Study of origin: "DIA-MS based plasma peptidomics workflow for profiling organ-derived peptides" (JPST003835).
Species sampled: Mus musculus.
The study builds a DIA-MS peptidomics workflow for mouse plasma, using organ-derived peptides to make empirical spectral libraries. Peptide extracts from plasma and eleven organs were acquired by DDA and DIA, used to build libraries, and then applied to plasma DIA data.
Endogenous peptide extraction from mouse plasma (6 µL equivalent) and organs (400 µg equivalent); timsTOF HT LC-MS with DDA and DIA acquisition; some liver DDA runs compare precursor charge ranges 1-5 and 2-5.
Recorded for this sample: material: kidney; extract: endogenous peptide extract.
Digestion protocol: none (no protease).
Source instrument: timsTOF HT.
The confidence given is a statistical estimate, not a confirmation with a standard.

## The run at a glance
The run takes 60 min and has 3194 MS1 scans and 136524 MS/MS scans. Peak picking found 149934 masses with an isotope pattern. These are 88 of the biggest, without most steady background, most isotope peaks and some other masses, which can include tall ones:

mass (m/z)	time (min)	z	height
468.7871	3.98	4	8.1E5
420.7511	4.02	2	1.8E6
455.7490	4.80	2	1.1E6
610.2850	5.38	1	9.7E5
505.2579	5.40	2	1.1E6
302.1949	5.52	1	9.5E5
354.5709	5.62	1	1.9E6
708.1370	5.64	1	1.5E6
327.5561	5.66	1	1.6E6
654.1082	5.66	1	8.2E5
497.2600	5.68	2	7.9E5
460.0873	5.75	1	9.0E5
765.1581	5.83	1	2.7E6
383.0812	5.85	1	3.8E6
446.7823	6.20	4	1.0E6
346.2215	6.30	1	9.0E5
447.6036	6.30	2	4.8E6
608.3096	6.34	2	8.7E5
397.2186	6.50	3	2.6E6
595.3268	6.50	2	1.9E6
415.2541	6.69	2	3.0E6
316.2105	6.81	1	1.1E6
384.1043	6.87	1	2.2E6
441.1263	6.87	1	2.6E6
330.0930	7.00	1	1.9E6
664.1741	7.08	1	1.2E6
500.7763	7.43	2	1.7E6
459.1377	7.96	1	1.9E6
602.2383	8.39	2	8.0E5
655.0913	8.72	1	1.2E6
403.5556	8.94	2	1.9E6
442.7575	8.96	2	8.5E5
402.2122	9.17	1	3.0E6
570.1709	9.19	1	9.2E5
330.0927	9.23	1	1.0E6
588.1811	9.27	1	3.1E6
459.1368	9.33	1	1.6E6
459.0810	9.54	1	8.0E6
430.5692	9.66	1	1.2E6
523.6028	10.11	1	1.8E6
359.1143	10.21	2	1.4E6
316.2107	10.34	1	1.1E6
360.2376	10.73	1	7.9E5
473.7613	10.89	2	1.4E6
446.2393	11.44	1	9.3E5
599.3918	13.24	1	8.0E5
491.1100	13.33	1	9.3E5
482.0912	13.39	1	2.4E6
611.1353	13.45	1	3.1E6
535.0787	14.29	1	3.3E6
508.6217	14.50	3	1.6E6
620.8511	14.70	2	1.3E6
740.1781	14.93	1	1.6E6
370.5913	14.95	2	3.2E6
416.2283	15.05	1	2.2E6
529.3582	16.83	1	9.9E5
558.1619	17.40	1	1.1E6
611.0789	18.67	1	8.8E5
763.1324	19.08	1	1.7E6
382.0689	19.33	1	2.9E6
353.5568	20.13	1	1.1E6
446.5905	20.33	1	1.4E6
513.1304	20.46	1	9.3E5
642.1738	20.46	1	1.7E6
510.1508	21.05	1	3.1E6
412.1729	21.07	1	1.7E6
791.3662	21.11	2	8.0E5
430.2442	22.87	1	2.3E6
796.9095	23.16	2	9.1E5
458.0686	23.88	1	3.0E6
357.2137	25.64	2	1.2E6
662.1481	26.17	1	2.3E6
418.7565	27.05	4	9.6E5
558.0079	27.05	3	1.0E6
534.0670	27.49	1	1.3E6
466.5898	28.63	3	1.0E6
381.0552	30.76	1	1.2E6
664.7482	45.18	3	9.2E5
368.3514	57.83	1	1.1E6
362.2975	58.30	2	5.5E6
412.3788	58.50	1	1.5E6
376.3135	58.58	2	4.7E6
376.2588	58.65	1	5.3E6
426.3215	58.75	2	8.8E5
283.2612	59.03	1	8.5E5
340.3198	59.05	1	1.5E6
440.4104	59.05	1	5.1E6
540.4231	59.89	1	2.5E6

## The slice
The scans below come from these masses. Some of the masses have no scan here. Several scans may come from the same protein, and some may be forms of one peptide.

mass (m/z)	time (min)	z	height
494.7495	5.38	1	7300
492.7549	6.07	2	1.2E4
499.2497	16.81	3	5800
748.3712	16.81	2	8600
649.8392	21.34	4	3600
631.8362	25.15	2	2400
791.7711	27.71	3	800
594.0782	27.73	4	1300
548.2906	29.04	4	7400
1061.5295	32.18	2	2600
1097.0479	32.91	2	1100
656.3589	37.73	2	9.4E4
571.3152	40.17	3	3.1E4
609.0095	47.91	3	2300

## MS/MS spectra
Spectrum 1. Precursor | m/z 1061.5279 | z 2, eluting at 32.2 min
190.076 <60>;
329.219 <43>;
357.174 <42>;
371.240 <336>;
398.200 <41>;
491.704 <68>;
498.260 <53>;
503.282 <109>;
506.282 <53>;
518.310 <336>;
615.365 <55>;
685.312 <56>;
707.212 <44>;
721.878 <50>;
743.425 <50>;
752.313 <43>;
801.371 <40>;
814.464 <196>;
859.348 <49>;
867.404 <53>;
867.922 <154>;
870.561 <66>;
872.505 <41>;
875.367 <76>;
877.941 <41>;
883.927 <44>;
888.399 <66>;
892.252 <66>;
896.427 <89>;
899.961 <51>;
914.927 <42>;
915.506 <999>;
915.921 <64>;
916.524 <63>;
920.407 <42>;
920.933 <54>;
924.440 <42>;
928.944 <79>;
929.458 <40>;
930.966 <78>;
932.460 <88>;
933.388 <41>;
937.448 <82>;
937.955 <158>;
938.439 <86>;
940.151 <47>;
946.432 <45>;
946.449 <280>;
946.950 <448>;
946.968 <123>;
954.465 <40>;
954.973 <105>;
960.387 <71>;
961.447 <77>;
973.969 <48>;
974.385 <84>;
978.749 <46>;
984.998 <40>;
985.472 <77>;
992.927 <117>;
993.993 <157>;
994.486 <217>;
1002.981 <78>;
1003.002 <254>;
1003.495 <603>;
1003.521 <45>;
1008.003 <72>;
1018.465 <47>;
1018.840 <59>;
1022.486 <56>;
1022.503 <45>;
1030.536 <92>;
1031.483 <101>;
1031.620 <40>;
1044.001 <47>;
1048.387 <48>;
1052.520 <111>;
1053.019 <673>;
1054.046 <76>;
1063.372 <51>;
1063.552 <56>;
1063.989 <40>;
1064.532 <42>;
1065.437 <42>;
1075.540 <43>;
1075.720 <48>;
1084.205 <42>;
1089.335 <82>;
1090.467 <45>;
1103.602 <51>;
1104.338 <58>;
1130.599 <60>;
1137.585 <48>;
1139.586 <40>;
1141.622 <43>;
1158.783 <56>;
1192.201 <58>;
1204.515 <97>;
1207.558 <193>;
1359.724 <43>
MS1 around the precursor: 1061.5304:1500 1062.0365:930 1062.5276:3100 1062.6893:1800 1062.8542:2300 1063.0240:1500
Candidate peptides:
  TLRFPQATPQYDSNNGTLV [0.99]
Identified fragments:
b3	371.240
y5	503.282
b4	518.310
b5	615.365
b6	743.425
y8-18	801.371
b7	814.464
b15(2+)	867.404
b8	915.506
b17-18(2+)	937.448
b17-18(2+) iso1	937.955
b17(2+)	946.449
b17(2+) iso1	946.950
y17(2+)	954.465
b18-18(2+)	993.993
b18-17(2+)	994.486
b18(2+)	1003.002
b18(2+) iso1	1003.495
prec-18(2+)	1052.520
prec-17(2+)	1053.019
y11	1207.558

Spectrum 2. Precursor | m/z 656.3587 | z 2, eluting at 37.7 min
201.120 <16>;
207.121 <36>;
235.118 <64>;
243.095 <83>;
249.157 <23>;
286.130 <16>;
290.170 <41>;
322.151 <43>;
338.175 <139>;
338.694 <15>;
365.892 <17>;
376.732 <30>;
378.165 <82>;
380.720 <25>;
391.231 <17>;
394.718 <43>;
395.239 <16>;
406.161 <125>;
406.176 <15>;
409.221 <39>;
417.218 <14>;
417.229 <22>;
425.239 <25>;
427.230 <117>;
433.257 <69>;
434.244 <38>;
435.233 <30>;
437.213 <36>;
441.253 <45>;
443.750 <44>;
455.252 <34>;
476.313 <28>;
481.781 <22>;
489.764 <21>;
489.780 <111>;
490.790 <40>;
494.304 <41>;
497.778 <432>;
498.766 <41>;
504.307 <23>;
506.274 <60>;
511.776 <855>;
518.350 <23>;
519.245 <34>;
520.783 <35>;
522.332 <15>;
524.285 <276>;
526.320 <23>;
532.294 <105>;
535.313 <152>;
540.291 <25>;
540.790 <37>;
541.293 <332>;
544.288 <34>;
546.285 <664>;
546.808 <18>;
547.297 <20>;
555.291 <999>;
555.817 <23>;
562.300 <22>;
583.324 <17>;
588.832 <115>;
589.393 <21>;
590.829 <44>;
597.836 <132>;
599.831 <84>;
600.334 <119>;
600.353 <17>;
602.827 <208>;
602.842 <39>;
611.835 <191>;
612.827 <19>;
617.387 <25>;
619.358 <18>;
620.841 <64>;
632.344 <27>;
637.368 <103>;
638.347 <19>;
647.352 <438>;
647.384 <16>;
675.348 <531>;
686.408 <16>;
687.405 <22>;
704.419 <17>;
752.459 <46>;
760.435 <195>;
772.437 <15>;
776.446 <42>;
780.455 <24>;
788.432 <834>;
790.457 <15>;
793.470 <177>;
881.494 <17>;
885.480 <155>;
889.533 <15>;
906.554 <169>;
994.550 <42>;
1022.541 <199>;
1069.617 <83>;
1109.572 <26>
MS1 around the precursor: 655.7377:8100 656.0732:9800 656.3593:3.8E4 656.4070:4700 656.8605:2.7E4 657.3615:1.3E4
Candidate peptides:
  [Acetyl]-AEYLRLPHSLA [0.99]
Identified fragments:
int PH	235.118
b2	243.095
y3	290.170
int PHS	322.151
b5(2+)	338.175
a3	378.165
b6(2+)	394.718
b3	406.161
y4-18	409.221
y4	427.230
int YLR	433.257
b7-18(2+)	434.244
int LPHS	435.233
int RLPH	504.307
y5-18	506.274
b8(2+)	511.776
b4	519.245
y5	524.285
y9(2+)	535.313
b9-18(2+)	546.285
b9(2+)	555.291
int EYLR	562.300
y10-18(2+)	590.829
y10(2+)	599.831
y10(2+) iso1	600.334
b10-18(2+)	602.827
b10(2+)	611.835
y6-18	619.358
y6	637.368
prec-18(2+)	647.352
b5	675.348
a6	760.435
y7-17	776.446
b6	788.432
y7	793.470
b7	885.480
y8-17	889.533
y8	906.554
a8	994.550
b8	1022.541
y9	1069.617
b9	1109.572

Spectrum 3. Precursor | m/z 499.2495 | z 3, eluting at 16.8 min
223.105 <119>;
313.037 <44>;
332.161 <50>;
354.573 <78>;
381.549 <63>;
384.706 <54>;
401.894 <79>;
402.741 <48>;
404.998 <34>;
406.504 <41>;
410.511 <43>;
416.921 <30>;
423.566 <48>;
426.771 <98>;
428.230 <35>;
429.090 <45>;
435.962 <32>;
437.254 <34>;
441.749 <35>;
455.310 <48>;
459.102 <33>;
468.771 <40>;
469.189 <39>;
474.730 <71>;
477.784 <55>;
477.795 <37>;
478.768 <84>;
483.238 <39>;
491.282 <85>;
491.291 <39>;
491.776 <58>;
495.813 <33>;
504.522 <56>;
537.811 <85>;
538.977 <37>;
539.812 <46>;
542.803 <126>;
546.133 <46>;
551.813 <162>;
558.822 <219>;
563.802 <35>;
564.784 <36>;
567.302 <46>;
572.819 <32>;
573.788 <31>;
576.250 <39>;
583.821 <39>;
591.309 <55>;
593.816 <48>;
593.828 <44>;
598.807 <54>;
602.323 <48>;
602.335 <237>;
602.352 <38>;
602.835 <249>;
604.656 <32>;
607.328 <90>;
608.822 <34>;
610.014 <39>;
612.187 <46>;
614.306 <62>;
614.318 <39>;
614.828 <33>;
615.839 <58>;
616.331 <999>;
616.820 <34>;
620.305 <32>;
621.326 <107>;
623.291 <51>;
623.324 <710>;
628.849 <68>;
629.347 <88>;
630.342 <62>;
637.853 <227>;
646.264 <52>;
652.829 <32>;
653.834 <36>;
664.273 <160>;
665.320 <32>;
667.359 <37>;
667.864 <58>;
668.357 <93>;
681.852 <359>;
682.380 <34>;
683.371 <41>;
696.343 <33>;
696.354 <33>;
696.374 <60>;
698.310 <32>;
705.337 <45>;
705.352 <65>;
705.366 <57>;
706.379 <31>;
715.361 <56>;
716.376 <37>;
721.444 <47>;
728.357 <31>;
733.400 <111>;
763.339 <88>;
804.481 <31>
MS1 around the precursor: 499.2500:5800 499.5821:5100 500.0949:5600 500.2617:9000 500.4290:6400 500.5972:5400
Candidate peptides:
  SYVRNLVRNEMD [0.99]
Identified fragments:
a2	223.105
b3-18	332.161
b9-18(2+)	542.803
b9(2+)	551.813
y9-18(2+)	564.784
y9(2+)	573.788
b10-18(2+)	607.328
y10-18(2+)	614.318
b10(2+)	616.331
y10(2+)	623.324
y5-18	646.264
y5	664.273
b11(2+)	681.852
y11-17(2+)	696.343
b6-17	716.376
b6	733.400
y6	763.339

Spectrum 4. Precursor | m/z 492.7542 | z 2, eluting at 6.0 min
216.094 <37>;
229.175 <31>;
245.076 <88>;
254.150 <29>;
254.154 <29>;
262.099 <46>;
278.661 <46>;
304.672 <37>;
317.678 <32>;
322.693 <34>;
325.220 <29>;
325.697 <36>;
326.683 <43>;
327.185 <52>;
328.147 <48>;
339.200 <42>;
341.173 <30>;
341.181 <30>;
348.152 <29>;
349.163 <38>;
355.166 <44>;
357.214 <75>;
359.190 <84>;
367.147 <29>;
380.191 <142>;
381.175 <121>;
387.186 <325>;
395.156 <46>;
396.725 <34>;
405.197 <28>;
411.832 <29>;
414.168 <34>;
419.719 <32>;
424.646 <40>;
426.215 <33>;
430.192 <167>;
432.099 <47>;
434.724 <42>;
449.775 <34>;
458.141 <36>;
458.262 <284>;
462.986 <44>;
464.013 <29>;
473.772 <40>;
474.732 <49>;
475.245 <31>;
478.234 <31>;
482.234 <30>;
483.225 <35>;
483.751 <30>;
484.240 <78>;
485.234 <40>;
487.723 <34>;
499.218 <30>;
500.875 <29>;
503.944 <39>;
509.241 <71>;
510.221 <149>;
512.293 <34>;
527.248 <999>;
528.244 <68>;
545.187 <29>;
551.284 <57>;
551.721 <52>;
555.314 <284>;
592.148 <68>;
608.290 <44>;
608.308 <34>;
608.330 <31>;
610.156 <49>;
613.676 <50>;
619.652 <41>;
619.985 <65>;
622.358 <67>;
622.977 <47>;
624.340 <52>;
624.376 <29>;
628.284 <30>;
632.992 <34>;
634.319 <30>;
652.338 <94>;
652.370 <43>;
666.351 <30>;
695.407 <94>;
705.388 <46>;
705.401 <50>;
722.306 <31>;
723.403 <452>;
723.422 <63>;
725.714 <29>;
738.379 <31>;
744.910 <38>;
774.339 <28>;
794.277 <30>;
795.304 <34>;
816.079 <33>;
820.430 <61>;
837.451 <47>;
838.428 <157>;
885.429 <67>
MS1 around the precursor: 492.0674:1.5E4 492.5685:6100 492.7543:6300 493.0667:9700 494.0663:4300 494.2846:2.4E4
Candidate peptides:
  VKETPPANE [0.99]
Identified fragments:
y2-17	245.076
y2	262.099
b6-18(2+)	317.678
b6(2+)	326.683
b3-18	339.200
int KET-18	341.181
b3	357.214
int KET	359.190
int PPAN	380.191
y4	430.192
b4	458.262
prec-18(2+)	483.751
prec-17(2+)	484.240
y5-18	509.241
y5-17	510.221
y5	527.248
b5	555.314
a6	624.376
y6	628.284
b6	652.370
a7	695.407
b7-18	705.388
b7	723.403
b8-17	820.430
b8	837.451
y8	885.429

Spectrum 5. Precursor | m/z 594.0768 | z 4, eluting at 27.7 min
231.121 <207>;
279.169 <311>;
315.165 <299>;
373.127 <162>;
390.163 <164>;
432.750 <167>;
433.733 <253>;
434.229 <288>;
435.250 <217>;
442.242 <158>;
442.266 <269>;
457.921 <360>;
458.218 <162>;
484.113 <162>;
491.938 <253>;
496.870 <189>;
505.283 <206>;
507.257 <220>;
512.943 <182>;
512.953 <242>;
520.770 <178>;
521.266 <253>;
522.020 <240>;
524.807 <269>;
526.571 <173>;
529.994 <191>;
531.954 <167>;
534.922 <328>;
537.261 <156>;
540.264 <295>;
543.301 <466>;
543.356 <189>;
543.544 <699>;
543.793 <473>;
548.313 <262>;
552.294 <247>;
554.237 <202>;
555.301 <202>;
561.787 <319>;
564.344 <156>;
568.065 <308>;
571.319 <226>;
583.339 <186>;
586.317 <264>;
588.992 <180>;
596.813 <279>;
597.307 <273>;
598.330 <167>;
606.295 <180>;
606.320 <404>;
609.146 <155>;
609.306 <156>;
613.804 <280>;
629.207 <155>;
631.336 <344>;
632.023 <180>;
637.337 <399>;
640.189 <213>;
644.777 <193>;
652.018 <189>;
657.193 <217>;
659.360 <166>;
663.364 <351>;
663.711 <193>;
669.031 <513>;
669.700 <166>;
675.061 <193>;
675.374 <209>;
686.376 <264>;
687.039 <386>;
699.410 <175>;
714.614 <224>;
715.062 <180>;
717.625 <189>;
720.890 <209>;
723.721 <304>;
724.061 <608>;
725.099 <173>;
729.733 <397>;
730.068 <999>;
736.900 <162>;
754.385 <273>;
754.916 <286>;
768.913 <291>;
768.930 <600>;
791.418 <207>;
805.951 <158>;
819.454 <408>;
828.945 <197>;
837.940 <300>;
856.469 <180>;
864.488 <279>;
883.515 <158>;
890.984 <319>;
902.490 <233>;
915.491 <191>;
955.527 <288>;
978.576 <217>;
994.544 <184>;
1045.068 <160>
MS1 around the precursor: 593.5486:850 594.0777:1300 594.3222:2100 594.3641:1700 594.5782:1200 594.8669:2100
Candidate peptides:
  SVQASVKHPYEVAIKEEAKLF [0.90]
Identified fragments:
y2	279.169
b3	315.165
y7(2+)	432.750
y13(3+)	512.953
y9(2+)	524.807
b11(2+)	613.804
y17(3+)	663.364
y18(3+)	687.039
y19(3+)	729.733
y19(3+) iso1	730.068
y13(2+)	768.913
b15(2+)	819.454
y14-17(2+)	828.945
y7	864.488
y17(2+)	994.544

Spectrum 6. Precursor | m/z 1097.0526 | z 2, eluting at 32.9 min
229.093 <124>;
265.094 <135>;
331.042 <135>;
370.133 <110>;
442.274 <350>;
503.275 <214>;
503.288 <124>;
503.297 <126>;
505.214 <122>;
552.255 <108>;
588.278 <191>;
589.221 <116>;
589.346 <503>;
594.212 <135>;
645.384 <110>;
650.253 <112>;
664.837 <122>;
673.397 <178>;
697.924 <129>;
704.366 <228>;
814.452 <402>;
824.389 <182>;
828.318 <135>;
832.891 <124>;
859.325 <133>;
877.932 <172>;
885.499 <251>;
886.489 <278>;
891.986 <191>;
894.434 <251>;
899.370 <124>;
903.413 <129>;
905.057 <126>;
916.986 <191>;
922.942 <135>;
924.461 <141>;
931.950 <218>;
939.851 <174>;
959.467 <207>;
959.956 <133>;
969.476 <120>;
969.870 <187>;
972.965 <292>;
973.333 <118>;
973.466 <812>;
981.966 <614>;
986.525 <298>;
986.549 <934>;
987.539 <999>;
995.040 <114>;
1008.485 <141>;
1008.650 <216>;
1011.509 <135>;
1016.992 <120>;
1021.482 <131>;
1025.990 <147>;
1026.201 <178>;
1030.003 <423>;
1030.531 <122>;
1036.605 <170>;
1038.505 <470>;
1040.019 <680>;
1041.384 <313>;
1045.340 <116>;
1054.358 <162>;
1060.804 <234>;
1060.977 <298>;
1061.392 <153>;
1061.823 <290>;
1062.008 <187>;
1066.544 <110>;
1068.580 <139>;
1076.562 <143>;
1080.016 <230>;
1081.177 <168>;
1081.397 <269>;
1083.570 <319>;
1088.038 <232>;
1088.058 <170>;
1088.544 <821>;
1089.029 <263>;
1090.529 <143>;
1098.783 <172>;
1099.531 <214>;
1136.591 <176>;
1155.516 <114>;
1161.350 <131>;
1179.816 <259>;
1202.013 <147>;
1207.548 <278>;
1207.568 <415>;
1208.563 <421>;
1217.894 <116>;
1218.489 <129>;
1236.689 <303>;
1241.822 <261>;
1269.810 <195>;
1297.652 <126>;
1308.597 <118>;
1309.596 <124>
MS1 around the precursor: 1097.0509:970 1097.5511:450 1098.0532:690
Relative to scan 1, this peptide measures about 71.05 Da heavier. The peaks in common include that scan's y5 and y11. Shifted by that mass, divided by the ion's charge: that scan's b4 to 589.346 (b5 here), b7 to 885.499 (b8 here), b8 to 986.549 (b9 here), b17(2+) to 981.966 (b18(2+) here), b18(2+) to 1038.505 (b19(2+) here).
Candidate peptides:
  ATLRFPQATPQYDSNNGTLV [0.90]
Identified fragments:
b4	442.274
y5	503.288
b5	589.346
y7	704.366
b7	814.452
b8	885.499
b16-17(2+)	894.434
b17-17(2+)	922.942
b18-18(2+)	972.965
b18-17(2+)	973.466
b18(2+)	981.966
b9	986.549
b19-17(2+)	1030.003
b19(2+)	1038.505
prec-18(2+)	1088.038
prec-17(2+)	1088.544
y11	1207.568
y11 iso1	1208.563
y12	1308.597
y12 iso1	1309.596

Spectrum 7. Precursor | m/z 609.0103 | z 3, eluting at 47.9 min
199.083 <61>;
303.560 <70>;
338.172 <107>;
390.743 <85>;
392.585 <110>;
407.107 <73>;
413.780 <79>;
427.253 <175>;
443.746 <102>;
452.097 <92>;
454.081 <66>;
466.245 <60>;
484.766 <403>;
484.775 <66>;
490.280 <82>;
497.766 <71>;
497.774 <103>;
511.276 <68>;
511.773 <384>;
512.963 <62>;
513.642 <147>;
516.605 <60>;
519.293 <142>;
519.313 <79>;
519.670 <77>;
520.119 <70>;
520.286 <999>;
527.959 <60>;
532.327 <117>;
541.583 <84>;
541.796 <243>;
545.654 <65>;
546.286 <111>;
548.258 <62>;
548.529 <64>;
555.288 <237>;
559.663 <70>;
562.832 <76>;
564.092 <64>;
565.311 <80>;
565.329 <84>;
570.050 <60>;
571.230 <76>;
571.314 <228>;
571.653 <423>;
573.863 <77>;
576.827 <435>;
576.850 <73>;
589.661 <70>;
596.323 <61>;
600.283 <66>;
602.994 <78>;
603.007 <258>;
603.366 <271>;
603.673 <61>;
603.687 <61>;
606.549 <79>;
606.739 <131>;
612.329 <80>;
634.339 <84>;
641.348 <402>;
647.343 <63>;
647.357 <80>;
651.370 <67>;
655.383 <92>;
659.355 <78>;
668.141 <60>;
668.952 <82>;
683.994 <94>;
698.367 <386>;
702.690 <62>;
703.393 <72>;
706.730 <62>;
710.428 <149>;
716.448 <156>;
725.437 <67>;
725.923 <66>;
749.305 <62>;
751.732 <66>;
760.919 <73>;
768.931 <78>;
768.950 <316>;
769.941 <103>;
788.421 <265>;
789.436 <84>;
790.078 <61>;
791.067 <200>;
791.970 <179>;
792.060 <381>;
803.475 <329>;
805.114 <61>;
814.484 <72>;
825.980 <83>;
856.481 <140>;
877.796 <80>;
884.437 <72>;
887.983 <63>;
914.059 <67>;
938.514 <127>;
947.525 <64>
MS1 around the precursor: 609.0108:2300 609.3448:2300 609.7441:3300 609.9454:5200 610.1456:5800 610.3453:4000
Compared with scan 2, this peptide measures about 513.31 Da heavier. Recurring here: scan 2's b5(2+), b6, b8(2+) and b9(2+). Shifted by that mass, divided by the ion's charge: that scan's y3 to 803.475 (y7 here), y9(2+) to 791.970 (y13(2+) here), y10(2+) to 856.481 (y14(2+) here).
Candidate peptides:
  [Acetyl]-AEYLRLPHSLAMIRL [0.99]
Identified fragments:
b5(2+)	338.172
b8(2+)	511.773
y9(2+)	519.293
y4	532.327
b9-18(2+)	546.286
b9(2+)	555.288
prec-18(3+)	603.007
y5	603.366
b11(2+)	647.357
y12(2+)	710.428
y6	716.448
b6	788.421
y13(2+)	791.970
y7	803.475
y14(2+)	856.481

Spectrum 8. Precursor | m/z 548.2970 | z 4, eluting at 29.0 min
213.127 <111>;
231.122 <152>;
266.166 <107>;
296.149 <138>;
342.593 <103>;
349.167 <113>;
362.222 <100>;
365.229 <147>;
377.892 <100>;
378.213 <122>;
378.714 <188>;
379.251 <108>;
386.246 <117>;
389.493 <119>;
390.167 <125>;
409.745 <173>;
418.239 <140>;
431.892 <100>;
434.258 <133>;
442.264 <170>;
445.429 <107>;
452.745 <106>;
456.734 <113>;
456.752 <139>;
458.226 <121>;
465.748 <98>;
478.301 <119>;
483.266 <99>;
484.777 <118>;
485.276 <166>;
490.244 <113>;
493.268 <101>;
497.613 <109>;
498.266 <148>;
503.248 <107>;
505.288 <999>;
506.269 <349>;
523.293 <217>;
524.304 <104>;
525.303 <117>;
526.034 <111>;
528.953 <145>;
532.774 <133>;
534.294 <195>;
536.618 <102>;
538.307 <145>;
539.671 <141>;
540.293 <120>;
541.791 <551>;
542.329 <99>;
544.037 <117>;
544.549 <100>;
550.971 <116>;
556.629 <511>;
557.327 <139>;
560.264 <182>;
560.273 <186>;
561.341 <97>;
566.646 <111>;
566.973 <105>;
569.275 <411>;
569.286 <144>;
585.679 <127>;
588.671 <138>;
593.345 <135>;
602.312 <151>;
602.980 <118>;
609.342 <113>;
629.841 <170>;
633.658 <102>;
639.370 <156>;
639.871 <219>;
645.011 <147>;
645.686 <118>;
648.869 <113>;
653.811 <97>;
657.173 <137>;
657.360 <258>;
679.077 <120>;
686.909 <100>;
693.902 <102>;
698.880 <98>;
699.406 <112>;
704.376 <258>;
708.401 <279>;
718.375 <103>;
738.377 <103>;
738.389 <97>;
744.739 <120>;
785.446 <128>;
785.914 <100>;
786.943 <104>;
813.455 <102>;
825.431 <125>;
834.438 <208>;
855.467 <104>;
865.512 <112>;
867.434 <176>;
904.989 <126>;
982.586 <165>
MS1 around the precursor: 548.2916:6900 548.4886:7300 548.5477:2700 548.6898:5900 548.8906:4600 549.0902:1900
Candidate peptides:
  ASVKHPYEVAIKEEAKLFM [0.99]
Identified fragments:
int VKH	365.229
b4	386.246
int PYE	390.167
int AIKE	442.264
b8(2+)	456.734
int KEEA	458.226
y8(2+)	498.266
b5-18	505.288
b9(2+)	506.269
b5	523.293
b10-18(2+)	532.774
y4	538.307
b10(2+)	541.791
prec-17(4+)	544.037
y14(3+)	556.629
int PYEVA	560.273
y15(3+)	602.312
y5	609.342
y11(2+)	639.871
y16(3+)	645.011
y12(2+)	704.376
b13-17(2+)	718.375
y6	738.389
y13(2+)	785.914
y14-18(2+)	825.431
y14(2+)	834.438
y7	867.434

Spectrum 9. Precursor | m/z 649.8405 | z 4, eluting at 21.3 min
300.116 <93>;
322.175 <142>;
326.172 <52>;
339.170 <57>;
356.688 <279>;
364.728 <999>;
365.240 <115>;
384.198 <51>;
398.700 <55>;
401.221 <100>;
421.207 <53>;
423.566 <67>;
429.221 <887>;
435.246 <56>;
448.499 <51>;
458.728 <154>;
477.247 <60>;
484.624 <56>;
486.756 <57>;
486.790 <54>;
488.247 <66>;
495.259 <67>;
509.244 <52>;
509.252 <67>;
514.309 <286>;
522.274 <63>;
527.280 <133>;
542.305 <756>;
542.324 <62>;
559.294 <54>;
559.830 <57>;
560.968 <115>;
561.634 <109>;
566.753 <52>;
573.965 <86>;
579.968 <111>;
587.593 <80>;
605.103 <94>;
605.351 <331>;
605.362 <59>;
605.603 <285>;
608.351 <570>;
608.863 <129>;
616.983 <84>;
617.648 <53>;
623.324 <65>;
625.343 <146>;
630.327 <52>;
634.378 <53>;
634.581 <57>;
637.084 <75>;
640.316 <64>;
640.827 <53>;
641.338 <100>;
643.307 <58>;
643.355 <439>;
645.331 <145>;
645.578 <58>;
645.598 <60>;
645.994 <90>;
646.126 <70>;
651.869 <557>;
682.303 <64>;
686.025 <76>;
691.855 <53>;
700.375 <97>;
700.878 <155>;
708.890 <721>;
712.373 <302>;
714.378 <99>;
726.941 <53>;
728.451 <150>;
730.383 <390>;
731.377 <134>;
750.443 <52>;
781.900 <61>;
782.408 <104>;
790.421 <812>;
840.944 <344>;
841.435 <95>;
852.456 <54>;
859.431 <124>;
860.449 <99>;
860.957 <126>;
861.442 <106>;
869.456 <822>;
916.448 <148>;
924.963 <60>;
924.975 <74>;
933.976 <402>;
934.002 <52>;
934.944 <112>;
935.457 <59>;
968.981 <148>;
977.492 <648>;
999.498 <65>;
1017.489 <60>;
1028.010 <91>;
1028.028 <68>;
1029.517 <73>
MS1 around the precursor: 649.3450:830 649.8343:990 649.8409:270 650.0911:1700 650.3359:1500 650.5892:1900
Candidate peptides:
  RTGNITSEGTYNSPFKDVRQRLG [0.99]
Identified fragments:
b7-18(2+)	356.688
y6(2+)	364.728
b8-18(2+)	421.207
b4	429.221
b9(2+)	458.728
int PFKD	488.247
b10(2+)	509.252
a5	514.309
y13(3+)	527.280
b5	542.305
y9(2+)	559.830
y14(3+)	560.968
y15(3+)	579.968
y10(2+)	608.351
b6-18	625.343
b6	643.355
prec-18(4+)	645.331
prec-17(4+)	645.578
y11(2+)	651.869
y12-17(2+)	700.375
y12-17(2+) iso1	700.878
y12(2+)	708.890
b7-18	712.373
y6	728.451
b7	730.383
y13-17(2+)	781.900
y13-17(2+) iso1	782.408
y13(2+)	790.421
y14(2+)	840.944
b8	859.431
y15-18(2+)	860.449
y15-18(2+) iso1	860.957
y15(2+)	869.456
b9	916.448
y16-18(2+)	924.975
y16(2+)	933.976
b17(2+)	934.944
y17-17(2+)	968.981
y17(2+)	977.492
b10	1017.489
y18(2+)	1028.010

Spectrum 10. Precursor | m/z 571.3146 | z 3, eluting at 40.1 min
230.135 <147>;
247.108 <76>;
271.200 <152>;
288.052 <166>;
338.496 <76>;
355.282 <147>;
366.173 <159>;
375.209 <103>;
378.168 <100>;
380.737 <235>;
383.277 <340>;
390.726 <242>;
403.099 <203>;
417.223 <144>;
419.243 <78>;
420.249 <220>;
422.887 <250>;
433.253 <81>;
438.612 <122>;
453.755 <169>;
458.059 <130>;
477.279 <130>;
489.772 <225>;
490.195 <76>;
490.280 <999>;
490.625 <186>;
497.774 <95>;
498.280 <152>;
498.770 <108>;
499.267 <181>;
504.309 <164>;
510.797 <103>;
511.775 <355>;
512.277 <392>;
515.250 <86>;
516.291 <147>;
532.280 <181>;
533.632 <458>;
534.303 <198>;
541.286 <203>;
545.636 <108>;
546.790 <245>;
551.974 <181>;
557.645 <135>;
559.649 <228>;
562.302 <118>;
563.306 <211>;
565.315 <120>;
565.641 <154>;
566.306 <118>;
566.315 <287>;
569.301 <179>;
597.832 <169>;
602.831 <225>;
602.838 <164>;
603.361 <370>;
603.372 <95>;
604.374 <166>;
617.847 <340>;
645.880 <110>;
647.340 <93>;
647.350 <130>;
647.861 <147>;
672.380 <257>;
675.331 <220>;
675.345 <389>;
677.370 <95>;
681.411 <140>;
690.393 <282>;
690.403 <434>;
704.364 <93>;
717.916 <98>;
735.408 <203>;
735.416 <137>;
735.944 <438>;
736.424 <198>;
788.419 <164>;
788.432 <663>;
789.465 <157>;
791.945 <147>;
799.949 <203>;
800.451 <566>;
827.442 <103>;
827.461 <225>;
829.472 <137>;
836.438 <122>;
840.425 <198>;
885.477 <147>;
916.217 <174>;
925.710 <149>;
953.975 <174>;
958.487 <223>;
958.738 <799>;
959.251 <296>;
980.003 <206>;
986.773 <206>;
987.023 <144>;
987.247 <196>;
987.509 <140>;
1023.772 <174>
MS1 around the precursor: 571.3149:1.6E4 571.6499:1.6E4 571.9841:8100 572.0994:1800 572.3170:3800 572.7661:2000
Compared with scan 7, the neutral mass is about 113.09 Da lighter. Recurring here: scan 7's b6, b8(2+) and b11(2+). Shifted by that mass, divided by the ion's charge: that scan's y4 to 419.243 (y3 here), y5 to 490.280 (y4 here), y6 to 603.361 (y5 here), y7 to 690.393 (y6 here), y13(2+) to 735.416 (y12(2+) here).
Candidate peptides:
  [Acetyl]-AEYLRLPHSLAMIR [0.99]
Identified fragments:
a3	378.168
int LRL	383.277
y3	419.243
int YLR	433.253
y8-18(2+)	453.755
y4	490.280
b8(2+)	511.775
b8(2+) iso1	512.277
y13(3+)	533.632
prec-18(3+)	565.315
prec-17(3+)	565.641
b10-18(2+)	602.831
y5	603.361
b11(2+)	647.350
y6-18	672.380
b5	675.345
y6	690.393
b12-17(2+)	704.364
y12(2+)	735.416
b6	788.432
y13(2+)	799.949
y7	827.461
b7	885.477

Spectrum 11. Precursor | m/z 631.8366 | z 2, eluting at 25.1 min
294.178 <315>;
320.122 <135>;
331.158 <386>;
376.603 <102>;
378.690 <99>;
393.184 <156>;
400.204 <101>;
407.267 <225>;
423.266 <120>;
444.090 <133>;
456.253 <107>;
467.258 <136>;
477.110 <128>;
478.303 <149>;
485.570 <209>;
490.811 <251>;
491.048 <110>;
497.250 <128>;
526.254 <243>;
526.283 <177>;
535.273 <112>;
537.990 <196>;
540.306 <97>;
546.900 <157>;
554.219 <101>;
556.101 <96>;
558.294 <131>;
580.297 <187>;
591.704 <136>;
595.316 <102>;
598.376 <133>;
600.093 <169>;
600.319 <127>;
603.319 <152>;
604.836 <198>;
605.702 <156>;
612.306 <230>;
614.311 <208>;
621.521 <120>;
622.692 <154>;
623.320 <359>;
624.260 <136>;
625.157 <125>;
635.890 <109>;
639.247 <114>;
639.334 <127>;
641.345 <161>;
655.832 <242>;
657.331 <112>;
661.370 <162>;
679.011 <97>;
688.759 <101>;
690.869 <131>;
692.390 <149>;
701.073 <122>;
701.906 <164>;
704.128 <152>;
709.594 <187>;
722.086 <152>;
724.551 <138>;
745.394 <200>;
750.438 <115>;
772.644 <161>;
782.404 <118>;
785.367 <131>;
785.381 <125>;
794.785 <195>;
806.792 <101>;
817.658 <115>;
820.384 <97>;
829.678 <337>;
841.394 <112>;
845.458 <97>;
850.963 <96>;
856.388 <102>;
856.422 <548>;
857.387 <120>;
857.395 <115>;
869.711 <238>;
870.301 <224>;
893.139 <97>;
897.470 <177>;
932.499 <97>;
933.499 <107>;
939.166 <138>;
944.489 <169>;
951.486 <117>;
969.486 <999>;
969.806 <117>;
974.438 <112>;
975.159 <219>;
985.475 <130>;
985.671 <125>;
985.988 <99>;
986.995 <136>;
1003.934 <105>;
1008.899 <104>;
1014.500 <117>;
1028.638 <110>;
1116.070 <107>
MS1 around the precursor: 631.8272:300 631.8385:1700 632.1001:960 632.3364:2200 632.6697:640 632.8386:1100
Candidate peptides:
  KSDPVEEAIKF [0.90]
Identified fragments:
y2	294.178
b3	331.158
b7(2+)	393.184
y3	407.267
y4	478.303
prec-17(2+)	623.320
b7	785.367
b8	856.388
y8	932.499
y8 iso1	933.499
b9-18	951.486
b9	969.486

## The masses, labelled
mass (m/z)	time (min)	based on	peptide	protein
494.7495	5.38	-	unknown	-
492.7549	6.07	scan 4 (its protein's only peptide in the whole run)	VKETPPANE	Alas1 (rests on one peptide)
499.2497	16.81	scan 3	SYVRNLVRNEMD	Bid
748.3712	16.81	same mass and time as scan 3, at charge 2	SYVRNLVRNEMD	Bid
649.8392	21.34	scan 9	RTGNITSEGTYNSPFKDVRQRLG	Acox3
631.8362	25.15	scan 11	KSDPVEEAIKF	Ehhadh
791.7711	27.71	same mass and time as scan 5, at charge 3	SVQASVKHPYEVAIKEEAKLF	Ehhadh
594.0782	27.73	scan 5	SVQASVKHPYEVAIKEEAKLF	Ehhadh
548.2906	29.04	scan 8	ASVKHPYEVAIKEEAKLFM	Ehhadh
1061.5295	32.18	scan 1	TLRFPQATPQYDSNNGTLV	Uncharacterized protein C11orf52 homolog (Q9D8L0)
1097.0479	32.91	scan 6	ATLRFPQATPQYDSNNGTLV	Uncharacterized protein C11orf52 homolog (Q9D8L0)
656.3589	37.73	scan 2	[Acetyl]-AEYLRLPHSLA	Ehhadh
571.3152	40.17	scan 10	[Acetyl]-AEYLRLPHSLAMIR	Ehhadh
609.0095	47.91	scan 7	[Acetyl]-AEYLRLPHSLAMIRL	Ehhadh

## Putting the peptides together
- Scans 1 and 6: 2 peptides of Uncharacterized protein C11orf52 homolog (Q9D8L0). These scans cover residues 108-127 of its 127 residues.
- Scans 2, 5, 7, 8, 10 and 11: 6 peptides of Peroxisomal bifunctional enzyme (Ehhadh, Q9DBM2). These scans cover residues 2-16, 172-182 and 234-255 of its 718 residues.